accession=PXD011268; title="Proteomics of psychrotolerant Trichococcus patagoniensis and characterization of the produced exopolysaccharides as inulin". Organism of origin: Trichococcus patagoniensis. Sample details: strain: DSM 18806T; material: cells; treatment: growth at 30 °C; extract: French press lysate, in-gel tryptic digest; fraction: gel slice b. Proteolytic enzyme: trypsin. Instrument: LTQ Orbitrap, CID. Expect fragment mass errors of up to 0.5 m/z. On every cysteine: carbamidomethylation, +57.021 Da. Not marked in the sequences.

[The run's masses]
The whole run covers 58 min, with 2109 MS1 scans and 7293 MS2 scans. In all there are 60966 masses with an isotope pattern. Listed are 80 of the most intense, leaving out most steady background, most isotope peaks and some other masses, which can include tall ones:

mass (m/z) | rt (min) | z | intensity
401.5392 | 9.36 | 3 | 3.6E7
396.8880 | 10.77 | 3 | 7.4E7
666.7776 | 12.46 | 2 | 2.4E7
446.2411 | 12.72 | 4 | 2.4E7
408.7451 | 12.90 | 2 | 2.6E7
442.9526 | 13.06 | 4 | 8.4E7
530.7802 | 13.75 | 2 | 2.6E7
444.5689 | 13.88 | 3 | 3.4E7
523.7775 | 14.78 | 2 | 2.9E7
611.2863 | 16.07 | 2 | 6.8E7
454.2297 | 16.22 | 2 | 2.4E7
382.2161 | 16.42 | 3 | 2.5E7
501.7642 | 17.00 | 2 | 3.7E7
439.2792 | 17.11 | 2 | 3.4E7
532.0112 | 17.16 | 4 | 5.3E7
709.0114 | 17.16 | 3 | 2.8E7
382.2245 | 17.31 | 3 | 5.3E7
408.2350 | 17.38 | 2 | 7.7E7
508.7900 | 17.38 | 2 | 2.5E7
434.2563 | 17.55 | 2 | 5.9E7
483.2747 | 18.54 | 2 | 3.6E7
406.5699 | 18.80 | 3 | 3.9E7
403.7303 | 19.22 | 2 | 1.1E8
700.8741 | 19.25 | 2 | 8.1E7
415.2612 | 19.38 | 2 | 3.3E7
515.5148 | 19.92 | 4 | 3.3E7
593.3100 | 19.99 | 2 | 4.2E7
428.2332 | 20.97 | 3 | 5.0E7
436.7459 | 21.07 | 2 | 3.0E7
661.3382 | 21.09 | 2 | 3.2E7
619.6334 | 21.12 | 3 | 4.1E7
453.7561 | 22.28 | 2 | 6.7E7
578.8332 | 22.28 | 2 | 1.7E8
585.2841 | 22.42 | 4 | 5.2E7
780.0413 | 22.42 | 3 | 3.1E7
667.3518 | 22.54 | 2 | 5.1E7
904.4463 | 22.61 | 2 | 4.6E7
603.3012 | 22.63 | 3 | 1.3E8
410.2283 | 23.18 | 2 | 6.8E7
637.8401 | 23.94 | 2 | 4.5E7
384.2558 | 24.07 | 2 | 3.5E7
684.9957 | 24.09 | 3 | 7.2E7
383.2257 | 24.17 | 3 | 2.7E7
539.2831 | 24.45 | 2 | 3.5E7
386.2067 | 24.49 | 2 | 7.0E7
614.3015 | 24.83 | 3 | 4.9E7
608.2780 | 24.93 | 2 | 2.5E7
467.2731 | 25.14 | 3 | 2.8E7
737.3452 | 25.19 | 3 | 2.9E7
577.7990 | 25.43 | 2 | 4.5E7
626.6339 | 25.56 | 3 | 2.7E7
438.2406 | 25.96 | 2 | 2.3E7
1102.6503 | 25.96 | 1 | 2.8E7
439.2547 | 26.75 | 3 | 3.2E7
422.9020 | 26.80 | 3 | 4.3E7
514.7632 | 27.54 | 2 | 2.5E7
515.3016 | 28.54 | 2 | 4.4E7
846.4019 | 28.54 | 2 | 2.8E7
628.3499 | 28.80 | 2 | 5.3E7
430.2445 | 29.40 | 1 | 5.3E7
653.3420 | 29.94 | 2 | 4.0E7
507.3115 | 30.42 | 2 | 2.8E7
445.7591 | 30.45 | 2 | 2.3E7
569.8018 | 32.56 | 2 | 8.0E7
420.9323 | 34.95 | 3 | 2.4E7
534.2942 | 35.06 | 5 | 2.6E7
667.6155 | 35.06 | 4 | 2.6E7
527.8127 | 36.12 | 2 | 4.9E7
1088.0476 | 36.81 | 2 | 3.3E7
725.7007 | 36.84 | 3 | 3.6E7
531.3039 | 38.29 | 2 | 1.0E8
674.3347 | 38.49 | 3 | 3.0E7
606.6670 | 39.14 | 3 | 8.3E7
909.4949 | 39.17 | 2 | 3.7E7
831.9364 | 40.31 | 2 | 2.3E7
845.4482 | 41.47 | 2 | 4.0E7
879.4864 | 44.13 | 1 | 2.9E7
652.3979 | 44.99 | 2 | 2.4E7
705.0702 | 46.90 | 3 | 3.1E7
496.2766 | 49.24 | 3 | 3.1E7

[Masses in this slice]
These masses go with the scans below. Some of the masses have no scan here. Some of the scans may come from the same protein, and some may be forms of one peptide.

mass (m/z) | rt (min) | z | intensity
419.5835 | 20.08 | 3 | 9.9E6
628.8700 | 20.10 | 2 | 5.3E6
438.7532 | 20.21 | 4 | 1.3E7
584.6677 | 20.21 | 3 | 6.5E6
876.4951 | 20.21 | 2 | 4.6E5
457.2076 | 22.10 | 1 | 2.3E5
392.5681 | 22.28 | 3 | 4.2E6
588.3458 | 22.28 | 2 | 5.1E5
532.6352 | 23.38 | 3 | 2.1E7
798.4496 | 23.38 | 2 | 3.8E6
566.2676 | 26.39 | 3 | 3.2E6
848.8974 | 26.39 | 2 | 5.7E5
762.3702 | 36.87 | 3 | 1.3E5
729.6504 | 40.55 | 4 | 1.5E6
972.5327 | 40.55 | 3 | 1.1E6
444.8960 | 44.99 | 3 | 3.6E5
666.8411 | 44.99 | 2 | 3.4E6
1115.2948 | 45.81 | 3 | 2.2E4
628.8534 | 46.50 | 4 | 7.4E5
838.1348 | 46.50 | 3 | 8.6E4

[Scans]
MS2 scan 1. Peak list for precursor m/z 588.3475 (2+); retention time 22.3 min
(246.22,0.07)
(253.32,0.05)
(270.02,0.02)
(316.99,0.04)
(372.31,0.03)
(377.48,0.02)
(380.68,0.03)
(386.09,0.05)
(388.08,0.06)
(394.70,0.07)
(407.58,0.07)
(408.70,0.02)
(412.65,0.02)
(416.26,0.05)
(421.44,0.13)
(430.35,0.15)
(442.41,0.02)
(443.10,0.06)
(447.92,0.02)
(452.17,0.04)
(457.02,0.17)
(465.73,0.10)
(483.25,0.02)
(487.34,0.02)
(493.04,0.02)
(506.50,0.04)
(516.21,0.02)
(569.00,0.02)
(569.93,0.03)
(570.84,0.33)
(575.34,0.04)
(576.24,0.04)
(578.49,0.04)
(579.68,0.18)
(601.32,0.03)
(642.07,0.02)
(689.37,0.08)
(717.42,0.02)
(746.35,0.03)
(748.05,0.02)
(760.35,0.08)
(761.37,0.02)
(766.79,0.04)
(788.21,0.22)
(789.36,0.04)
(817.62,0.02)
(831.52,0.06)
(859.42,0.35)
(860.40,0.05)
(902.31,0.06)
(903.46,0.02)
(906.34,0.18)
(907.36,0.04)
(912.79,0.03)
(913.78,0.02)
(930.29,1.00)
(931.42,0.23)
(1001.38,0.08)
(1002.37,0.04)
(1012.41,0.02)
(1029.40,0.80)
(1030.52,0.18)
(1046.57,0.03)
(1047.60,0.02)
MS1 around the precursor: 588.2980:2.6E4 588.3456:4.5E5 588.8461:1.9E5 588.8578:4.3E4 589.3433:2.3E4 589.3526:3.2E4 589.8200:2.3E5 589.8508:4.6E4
Assignments: 246.22 (y2 +VK) | 316.99 (y3 +A) | 388.08 (y4 +A) | 601.32 (y6 +NV) | 906.34 (y9 +GTF) | 270.02 (b2 +LR) | 575.34 (b5 +GTF) | 689.37 (b6 +N) | 788.21 (b7 +V) | 859.42 (b8 +A) | 430.35 (b8(2+)) | 930.29 (b9 +A) | 465.73 (b9(2+)) | 1029.40 (b10 +V) | 1012.41 (b10-17) | 789.36 (b7 M+1) | 860.40 (b8 M+1) | 907.36 (y9 M+1) | 931.42 (b9 M+1) | 1030.52 (b10 M+1)
Leading candidate: LRGTFNVAAVK
Assignment confidence: very high, 99%
Protein: Chaperonin GroEL (groEL, A0A2T5I8C0)

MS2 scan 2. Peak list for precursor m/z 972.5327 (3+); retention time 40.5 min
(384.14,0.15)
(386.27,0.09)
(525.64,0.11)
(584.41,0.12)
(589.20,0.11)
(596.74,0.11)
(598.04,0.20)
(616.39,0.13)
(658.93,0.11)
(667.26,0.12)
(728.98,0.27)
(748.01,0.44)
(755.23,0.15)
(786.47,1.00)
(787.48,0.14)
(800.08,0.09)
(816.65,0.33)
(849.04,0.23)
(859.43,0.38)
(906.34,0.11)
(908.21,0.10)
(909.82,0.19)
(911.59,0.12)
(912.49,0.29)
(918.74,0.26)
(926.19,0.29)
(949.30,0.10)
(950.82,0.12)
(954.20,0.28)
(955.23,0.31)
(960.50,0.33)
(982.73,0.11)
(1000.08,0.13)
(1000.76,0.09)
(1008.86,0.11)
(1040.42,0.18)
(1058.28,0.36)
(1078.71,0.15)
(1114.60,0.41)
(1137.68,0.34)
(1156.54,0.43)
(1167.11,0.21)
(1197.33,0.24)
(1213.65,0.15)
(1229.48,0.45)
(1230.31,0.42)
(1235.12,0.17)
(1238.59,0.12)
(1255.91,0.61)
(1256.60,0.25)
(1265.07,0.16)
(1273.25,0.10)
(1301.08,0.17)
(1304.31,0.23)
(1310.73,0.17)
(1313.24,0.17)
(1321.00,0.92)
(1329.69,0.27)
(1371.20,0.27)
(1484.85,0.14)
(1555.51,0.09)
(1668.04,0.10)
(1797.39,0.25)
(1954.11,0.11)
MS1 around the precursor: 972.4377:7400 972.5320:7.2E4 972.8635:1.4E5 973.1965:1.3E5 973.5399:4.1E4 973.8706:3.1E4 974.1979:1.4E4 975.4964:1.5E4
Assignments: 1167.11 (y23(2+)) | 1484.85 (b15) | 1058.28 (b22(2+)) | 1229.48 (b25(2+) +LTQ) | 1265.07 (b26(2+) +A) | 1371.20 (b28(2+) +IV) | 1156.54 (b24-18(2+)) | 1213.65 (a12) | 1000.08 (b21-18(2+) or y20-18(2+)) | 1008.86 (b21(2+) or y20(2+)) | 1114.60 (y22-18(2+) or b23(2+))
Leading candidate: LVAEVASKTNDIAGDGTTTATVLTQAIVR
Assignment confidence: high, 90%
Protein: Chaperonin GroEL (groEL, A0A2T5I8C0)

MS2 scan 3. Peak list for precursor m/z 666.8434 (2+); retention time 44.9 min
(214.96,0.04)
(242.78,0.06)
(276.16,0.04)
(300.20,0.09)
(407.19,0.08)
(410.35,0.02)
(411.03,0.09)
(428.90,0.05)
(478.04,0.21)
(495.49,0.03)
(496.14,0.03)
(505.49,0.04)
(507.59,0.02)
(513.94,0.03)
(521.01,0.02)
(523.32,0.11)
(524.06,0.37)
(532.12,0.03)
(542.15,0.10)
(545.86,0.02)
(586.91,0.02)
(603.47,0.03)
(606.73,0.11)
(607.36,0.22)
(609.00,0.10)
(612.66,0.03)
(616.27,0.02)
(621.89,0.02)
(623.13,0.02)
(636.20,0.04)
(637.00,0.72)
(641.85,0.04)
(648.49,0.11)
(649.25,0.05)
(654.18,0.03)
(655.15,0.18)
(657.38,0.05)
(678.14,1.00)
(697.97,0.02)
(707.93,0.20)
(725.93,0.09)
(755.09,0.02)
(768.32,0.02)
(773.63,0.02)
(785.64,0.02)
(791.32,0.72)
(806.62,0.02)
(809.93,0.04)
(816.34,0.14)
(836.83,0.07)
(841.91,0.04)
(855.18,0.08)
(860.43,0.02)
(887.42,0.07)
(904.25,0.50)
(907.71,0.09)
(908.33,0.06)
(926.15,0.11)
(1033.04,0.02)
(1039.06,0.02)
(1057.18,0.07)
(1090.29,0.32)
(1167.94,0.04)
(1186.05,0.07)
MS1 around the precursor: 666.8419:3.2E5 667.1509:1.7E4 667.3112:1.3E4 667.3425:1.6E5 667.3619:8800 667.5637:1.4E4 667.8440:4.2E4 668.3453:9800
Assignments: 276.16 (y2 +EK) | 407.19 (y3 +M) | 478.04 (y4 +A) | 607.36 (y5 +E) | 678.14 (y6 +A) | 791.32 (y7 +I) | 904.25 (y8 +L) | 1090.29 (y10 +GE) | 242.78 (b2 +EI) | 300.20 (b3 +G) | 428.90 (b4 +E) | 542.15 (b5 +L) | 655.15 (b6 +I) | 855.18 (b8 +AE) | 926.15 (b9 +A) | 1057.18 (b10 +M) | 887.42 (y8-17) | 411.03 (b4-18) | 524.06 (b5-18) | 908.33 (b9-18) | 214.96 (a2)
Leading candidate: EIGELIAEAMEK
Assignment confidence: very high, 99%
Protein: Chaperonin GroEL (groEL, A0A2T5I8C0)

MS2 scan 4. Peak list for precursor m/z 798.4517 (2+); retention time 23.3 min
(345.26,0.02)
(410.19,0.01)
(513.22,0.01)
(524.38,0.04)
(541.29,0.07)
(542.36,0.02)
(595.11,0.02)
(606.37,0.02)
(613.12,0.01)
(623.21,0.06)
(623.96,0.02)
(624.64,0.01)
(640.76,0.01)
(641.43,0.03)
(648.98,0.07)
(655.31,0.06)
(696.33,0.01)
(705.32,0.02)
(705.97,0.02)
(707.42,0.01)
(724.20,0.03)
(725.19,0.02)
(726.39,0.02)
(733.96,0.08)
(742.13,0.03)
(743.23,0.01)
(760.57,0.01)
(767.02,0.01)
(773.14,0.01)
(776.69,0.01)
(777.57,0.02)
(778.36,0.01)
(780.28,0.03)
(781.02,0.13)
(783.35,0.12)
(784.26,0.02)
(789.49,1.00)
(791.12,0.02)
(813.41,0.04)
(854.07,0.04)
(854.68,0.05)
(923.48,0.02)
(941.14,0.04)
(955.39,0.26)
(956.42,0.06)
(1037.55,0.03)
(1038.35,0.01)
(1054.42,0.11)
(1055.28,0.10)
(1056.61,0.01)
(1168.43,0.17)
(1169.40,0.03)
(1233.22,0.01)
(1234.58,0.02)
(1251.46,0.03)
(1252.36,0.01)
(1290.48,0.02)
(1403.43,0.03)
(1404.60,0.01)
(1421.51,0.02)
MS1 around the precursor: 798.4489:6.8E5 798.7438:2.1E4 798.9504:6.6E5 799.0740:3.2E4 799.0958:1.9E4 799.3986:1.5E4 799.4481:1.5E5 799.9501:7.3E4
Assignments: 345.26 (y3 +GIR) | 541.29 (y5 +PV) | 655.31 (y6 +N) | 726.39 (y7 +A) | 783.35 (y8 +G) | 955.39 (y10 +TA) | 1054.42 (y11 +V) | 1168.43 (y12 +N) | 648.98 (y13(2+) +K) | 705.32 (y14(2+) +L) | 733.96 (y15(2+) +G) | 641.43 (b6) | 742.13 (b7 +T) | 813.41 (b8 +A) | 1251.46 (b13) | 1421.51 (b15 +GI) | 623.21 (b6-18) | 724.20 (b7-18) | 923.48 (b10-18) | 789.49 (parent-18(2+)) | 542.36 (y5 M+1) | 743.23 (b7 M+1) | 784.26 (y8 M+1) | 956.42 (y10 M+1) | 1169.40 (y12 M+1) | 1252.36 (b13 M+1)
Leading candidate: EGLKNVTAGANPVGIR
Assignment confidence: very high, 99%
Protein: Chaperonin GroEL (groEL, A0A2T5I8C0)

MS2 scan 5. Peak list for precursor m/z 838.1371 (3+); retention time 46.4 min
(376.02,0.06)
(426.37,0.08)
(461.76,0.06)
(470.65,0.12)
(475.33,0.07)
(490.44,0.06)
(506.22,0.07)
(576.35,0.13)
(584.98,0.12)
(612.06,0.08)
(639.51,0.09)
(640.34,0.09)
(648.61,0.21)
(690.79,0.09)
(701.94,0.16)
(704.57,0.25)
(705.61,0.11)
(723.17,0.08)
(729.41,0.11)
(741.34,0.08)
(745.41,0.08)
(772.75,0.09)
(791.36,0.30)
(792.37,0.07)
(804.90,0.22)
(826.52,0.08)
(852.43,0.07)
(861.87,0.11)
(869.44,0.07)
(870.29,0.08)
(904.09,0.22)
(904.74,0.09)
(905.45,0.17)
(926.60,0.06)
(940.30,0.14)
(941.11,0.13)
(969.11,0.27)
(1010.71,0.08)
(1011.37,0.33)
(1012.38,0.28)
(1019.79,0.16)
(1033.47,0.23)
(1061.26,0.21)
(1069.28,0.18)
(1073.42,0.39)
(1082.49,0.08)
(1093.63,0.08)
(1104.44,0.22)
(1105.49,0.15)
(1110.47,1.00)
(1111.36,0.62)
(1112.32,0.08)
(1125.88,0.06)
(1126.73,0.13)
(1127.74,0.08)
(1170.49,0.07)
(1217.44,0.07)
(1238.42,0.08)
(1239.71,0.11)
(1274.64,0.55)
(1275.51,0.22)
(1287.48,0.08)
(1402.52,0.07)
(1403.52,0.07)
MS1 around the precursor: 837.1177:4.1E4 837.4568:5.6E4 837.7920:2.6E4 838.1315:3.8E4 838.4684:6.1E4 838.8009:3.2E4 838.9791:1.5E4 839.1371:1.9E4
Assignments: 376.02 (y3 +NSR) | 475.33 (y4 +V) | 576.35 (y5 +T) | 791.36 (y7 +SQ) | 1033.47 (y9 +EI) | 1104.44 (y10 +A) | 1217.44 (y11 +L) | 1274.64 (y12 +G) | 1402.52 (y13 +K) | 701.94 (y13(2+)) | 1093.63 (y21(2+)) | 640.34 (b6) | 741.34 (b7 +T) | 869.44 (b8 +Q) | 940.30 (b9 +A) | 1011.37 (b10 +A) | 506.22 (b10(2+)) | 1110.47 (b11 +V) | 804.90 (b16(2+)) | 861.87 (b17(2+) +I) | 905.45 (b18(2+) +S) | 969.11 (b19(2+) +Q) | 1019.79 (b20(2+) +T) | 1069.28 (b21(2+) +V) | 1125.88 (b22(2+) +N) | 639.51 (b13-18(2+)) | 1010.71 (b20-18(2+)) | 648.61 (b13(2+) or y19(3+)) | 792.37 (y7 M+1) | 1105.49 (y10 M+1) | 1111.36 (b11 M+1) | 1275.51 (y12 M+1) | 1403.52 (y13 M+1)
Leading candidate: RGIELATQAAVKGLAEISQTVNSR
Assignment confidence: very high, 99%
Protein: Chaperonin GroEL (groEL, A0A2T5I8C0)

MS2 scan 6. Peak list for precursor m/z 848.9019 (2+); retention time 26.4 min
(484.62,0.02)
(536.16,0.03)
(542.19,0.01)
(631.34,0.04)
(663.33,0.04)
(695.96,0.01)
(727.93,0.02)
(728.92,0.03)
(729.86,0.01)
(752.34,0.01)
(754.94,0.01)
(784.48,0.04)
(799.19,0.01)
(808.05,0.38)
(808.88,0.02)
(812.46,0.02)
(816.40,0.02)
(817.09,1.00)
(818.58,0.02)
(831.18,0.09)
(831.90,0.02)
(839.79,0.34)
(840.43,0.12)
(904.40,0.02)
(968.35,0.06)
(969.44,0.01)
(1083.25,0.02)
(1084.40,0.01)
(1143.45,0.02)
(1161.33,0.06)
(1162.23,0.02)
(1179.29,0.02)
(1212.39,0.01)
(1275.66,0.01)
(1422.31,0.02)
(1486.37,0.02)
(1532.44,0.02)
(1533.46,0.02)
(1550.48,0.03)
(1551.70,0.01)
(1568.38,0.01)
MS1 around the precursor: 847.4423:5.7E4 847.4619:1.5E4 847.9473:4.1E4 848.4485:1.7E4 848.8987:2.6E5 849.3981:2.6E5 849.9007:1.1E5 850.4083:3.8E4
Assignments: 536.16 (y5) | 968.35 (y8 +RFE) | 484.62 (y8(2+)) | 663.33 (y11(2+) +LED) | 784.48 (y13(2+) +IE) | 728.92 (b6) | 1161.33 (b9 +RFE) | 1143.45 (b9-18) | 839.79 (parent-18(2+)) | 729.86 (b6 M+1) | 969.44 (y8 M+1) | 1162.23 (b9 M+1)
Leading candidate: EIELEDRFENM(+15.99)GAK
Assignment confidence: very high, 99%
Protein: Chaperonin GroEL (groEL, A0A2T5I8C0)

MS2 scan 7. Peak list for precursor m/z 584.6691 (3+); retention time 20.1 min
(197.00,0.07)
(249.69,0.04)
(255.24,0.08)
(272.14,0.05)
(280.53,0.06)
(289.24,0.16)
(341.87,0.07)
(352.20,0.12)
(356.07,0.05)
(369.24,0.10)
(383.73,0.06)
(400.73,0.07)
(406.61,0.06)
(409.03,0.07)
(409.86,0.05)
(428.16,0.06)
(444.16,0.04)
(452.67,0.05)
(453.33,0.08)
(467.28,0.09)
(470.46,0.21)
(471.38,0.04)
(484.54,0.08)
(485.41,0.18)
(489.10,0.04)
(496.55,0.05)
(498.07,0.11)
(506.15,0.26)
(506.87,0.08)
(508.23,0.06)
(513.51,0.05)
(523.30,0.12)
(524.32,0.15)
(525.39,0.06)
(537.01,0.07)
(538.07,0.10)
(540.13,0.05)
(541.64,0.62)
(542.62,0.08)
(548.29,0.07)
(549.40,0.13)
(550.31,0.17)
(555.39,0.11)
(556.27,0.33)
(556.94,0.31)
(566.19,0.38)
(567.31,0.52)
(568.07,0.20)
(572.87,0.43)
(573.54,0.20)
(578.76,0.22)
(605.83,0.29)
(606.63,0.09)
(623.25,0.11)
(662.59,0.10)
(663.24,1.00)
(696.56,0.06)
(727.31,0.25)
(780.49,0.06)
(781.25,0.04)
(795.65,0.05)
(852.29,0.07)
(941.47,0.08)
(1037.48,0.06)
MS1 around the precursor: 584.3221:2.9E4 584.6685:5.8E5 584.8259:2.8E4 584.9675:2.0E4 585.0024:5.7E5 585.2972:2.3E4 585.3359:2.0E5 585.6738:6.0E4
Assignments: 444.16 (y3 +IRR) | 470.46 (y9(2+)) | 506.15 (y10(2+) +A) | 556.27 (y11(2+) +T) | 605.83 (y12(2+) +V) | 663.24 (y13(2+) +N) | 727.31 (y14(2+) +K) | 541.64 (y16(3+) +GL) | 428.16 (b4) | 941.47 (b10) | 524.32 (b5-18) | 623.25 (b6-18) | 578.76 (parent-18(3+)) | 525.39 (b5-18 M+1)
Leading candidate: EGLKNVTAGANPVGIRR
Assignment confidence: very high, 99%
Protein: Chaperonin GroEL (groEL, A0A2T5I8C0)

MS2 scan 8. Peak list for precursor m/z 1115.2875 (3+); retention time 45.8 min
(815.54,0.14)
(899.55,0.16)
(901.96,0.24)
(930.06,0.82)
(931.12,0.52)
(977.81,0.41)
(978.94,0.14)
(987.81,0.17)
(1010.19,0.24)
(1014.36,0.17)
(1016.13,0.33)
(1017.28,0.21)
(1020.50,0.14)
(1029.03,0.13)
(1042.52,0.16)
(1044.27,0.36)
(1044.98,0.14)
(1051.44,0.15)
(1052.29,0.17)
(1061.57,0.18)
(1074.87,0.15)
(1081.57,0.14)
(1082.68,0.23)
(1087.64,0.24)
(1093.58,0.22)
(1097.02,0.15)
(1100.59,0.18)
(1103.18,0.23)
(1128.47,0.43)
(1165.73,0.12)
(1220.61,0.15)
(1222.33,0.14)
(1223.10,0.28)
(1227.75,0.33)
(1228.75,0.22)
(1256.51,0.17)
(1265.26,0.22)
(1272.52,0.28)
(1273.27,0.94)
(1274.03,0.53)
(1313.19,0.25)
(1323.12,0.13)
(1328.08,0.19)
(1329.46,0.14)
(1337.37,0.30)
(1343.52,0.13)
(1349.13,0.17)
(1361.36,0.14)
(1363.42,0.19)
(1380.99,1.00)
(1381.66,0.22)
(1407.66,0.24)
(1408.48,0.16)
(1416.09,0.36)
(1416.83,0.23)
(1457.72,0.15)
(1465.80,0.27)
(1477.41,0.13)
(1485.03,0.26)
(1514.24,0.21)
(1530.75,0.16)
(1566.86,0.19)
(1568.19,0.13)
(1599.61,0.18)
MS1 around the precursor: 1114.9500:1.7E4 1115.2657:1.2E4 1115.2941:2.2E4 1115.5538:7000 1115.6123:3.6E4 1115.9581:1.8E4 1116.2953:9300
Assignments: 1227.75 (y11) | 901.96 (y17(2+)) | 930.06 (y18(2+) +G) | 987.81 (y19(2+) +D) | 1016.13 (y20(2+) +G) | 1223.10 (y24(2+)) | 1273.27 (y25(2+) +T) | 1337.37 (y26(2+) +K) | 1380.99 (y27(2+) +S) | 1416.09 (y28(2+) +A) | 977.81 (y29(3+) +V) | 1530.75 (y30(2+) +E) | 899.55 (b9) | 1128.47 (b11 +ND) | 1485.03 (b15) | 1265.26 (b26(2+)) | 1514.24 (b30(2+)) | 1165.73 (b24(2+) or y23(2+)) | 1228.75 (y11 M+1)
Leading candidate: LVAEVASKTNDIAGDGTTTATVLTQAIVREGLK via the M+1 peak
Assignment confidence: high, 90%
Protein: Chaperonin GroEL (groEL, A0A2T5I8C0)

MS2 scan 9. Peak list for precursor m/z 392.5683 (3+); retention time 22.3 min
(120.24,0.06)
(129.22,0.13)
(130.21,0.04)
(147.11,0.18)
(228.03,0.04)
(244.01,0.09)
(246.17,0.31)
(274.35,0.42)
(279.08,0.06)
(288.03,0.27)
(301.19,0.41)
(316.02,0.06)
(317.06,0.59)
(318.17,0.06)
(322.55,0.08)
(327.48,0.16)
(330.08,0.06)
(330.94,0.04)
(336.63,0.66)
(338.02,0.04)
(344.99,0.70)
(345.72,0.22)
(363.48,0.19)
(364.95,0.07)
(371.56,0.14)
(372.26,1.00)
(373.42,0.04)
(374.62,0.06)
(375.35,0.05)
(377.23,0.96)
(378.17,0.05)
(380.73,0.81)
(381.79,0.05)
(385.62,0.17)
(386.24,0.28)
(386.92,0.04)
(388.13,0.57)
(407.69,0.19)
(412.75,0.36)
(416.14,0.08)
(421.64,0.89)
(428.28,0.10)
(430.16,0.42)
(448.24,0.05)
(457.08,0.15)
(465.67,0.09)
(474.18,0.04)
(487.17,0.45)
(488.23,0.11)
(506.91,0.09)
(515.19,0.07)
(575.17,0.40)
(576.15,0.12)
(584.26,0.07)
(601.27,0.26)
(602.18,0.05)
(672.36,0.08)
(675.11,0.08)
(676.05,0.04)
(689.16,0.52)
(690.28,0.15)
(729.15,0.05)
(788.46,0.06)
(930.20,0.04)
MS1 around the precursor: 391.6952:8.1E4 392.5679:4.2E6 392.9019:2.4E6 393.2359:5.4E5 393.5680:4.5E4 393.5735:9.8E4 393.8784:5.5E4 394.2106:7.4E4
Same neutral mass as scan 1, at another charge and at about the same time. Shared peaks include that scan's b6, b7, b8(2+), b9(2+), y2, y3, y4 and y6.
Assignments: 147.11 (y1 +K) | 246.17 (y2 +V) | 317.06 (y3 +A) | 388.13 (y4 +A) | 487.17 (y5 +V) | 244.01 (y5(2+)) | 601.27 (y6 +N) | 301.19 (y6(2+)) | 374.62 (y7(2+) +F) | 428.28 (b4) | 575.17 (b5 +F) | 288.03 (b5(2+)) | 689.16 (b6 +N) | 344.99 (b6(2+)) | 788.46 (b7 +V) | 430.16 (b8(2+) +A) | 465.67 (b9(2+) +A) | 515.19 (b10(2+) +V) | 228.03 (y2-18) | 584.26 (y6-17) | 416.14 (y8-18(2+)) | 279.08 (b5-18(2+)) | 385.62 (b7-18(2+)) | 488.23 (y5 M+1) | 576.15 (b5 M+1) | 602.18 (y6 M+1) | 690.28 (b6 M+1)
Leading candidate: LRGTFNVAAVK
Assignment confidence: very high, 99%
Protein: Chaperonin GroEL (groEL, A0A2T5I8C0)

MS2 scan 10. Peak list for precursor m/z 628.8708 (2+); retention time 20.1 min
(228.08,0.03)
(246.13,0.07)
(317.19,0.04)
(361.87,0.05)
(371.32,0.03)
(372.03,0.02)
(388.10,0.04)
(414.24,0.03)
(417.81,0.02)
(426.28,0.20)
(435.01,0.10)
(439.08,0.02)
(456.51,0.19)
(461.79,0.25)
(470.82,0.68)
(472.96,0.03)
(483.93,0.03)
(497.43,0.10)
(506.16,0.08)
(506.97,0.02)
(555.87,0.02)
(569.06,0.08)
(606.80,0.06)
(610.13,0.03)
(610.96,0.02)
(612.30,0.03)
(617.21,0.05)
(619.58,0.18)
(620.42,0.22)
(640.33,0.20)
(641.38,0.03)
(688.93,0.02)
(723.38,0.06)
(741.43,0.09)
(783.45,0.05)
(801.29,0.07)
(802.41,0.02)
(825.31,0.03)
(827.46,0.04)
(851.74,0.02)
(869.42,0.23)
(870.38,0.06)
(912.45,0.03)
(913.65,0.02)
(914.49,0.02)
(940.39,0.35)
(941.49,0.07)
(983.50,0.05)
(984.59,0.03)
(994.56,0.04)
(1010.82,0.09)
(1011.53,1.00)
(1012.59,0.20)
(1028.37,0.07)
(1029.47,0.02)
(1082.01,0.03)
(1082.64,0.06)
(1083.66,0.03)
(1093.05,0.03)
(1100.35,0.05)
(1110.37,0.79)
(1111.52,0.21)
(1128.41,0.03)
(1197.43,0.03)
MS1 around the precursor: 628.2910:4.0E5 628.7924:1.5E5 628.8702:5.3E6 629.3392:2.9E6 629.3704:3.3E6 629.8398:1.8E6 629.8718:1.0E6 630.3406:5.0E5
Relative to scan 5, this peptide measures about 1255.66 Da lighter. The peaks in common include that scan's b6, b7, b8, b9, b10, b10(2+) and b11.
Assignments: 246.13 (y2 +VK) | 317.19 (y3 +A) | 388.10 (y4 +A) | 617.21 (y6 +TQ) | 801.29 (y8 +LA) | 640.33 (b6) | 741.43 (b7 +T) | 869.42 (b8 +Q) | 940.39 (b9 +A) | 470.82 (b9(2+)) | 1011.53 (b10 +A) | 506.16 (b10(2+)) | 1110.37 (b11 +V) | 228.08 (y2-18) | 783.45 (y8-18) | 439.08 (b4-17) | 723.38 (b7-18) | 426.28 (b8-18(2+)) | 461.79 (b9-18(2+)) | 994.56 (b10-17) | 497.43 (b10-18(2+)) | 612.30 (a6) | 983.50 (a10) | 619.58 (parent-18(2+)) | 641.38 (b6 M+1) | 802.41 (y8 M+1) | 870.38 (b8 M+1) | 941.49 (b9 M+1) | 1012.59 (b10 M+1) | 1111.52 (b11 M+1)
Leading candidate: RGIELATQAAVK
Assignment confidence: very high, 99%
Protein: Chaperonin GroEL (groEL, A0A2T5I8C0)

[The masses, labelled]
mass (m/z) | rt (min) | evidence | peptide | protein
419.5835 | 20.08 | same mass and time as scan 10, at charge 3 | RGIELATQAAVK | groEL
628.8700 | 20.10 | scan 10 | RGIELATQAAVK | groEL
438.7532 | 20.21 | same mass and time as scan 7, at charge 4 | EGLKNVTAGANPVGIRR | groEL
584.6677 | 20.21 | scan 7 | EGLKNVTAGANPVGIRR | groEL
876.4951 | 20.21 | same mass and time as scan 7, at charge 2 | EGLKNVTAGANPVGIRR | groEL
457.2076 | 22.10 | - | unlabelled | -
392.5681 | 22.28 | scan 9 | LRGTFNVAAVK | groEL
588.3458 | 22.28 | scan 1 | LRGTFNVAAVK | groEL
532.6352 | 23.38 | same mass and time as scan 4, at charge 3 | EGLKNVTAGANPVGIR | groEL
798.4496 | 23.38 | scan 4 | EGLKNVTAGANPVGIR | groEL
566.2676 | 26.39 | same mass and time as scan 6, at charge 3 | EIELEDRFENM(+15.99)GAK | groEL
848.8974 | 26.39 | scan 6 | EIELEDRFENM(+15.99)GAK | groEL
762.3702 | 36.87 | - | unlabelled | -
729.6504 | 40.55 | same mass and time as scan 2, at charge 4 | LVAEVASKTNDIAGDGTTTATVLTQAIVR | groEL
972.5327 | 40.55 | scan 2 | LVAEVASKTNDIAGDGTTTATVLTQAIVR | groEL
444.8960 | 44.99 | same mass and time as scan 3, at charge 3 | EIGELIAEAMEK | groEL
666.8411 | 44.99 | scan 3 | EIGELIAEAMEK | groEL
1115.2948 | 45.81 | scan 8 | LVAEVASKTNDIAGDGTTTATVLTQAIVREGLK via the M+1 peak | groEL
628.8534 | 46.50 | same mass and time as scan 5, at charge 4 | RGIELATQAAVKGLAEISQTVNSR | groEL
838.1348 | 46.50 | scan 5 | RGIELATQAAVKGLAEISQTVNSR | groEL

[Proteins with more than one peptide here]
- Scans 1, 2, 3, 4, 5, 6, 7, 8, 9 and 10: 9 peptides of Chaperonin GroEL (groEL, A0A2T5I8C0). These scans cover residues 58-140, 155-166 and 265-275 of its 537 residues.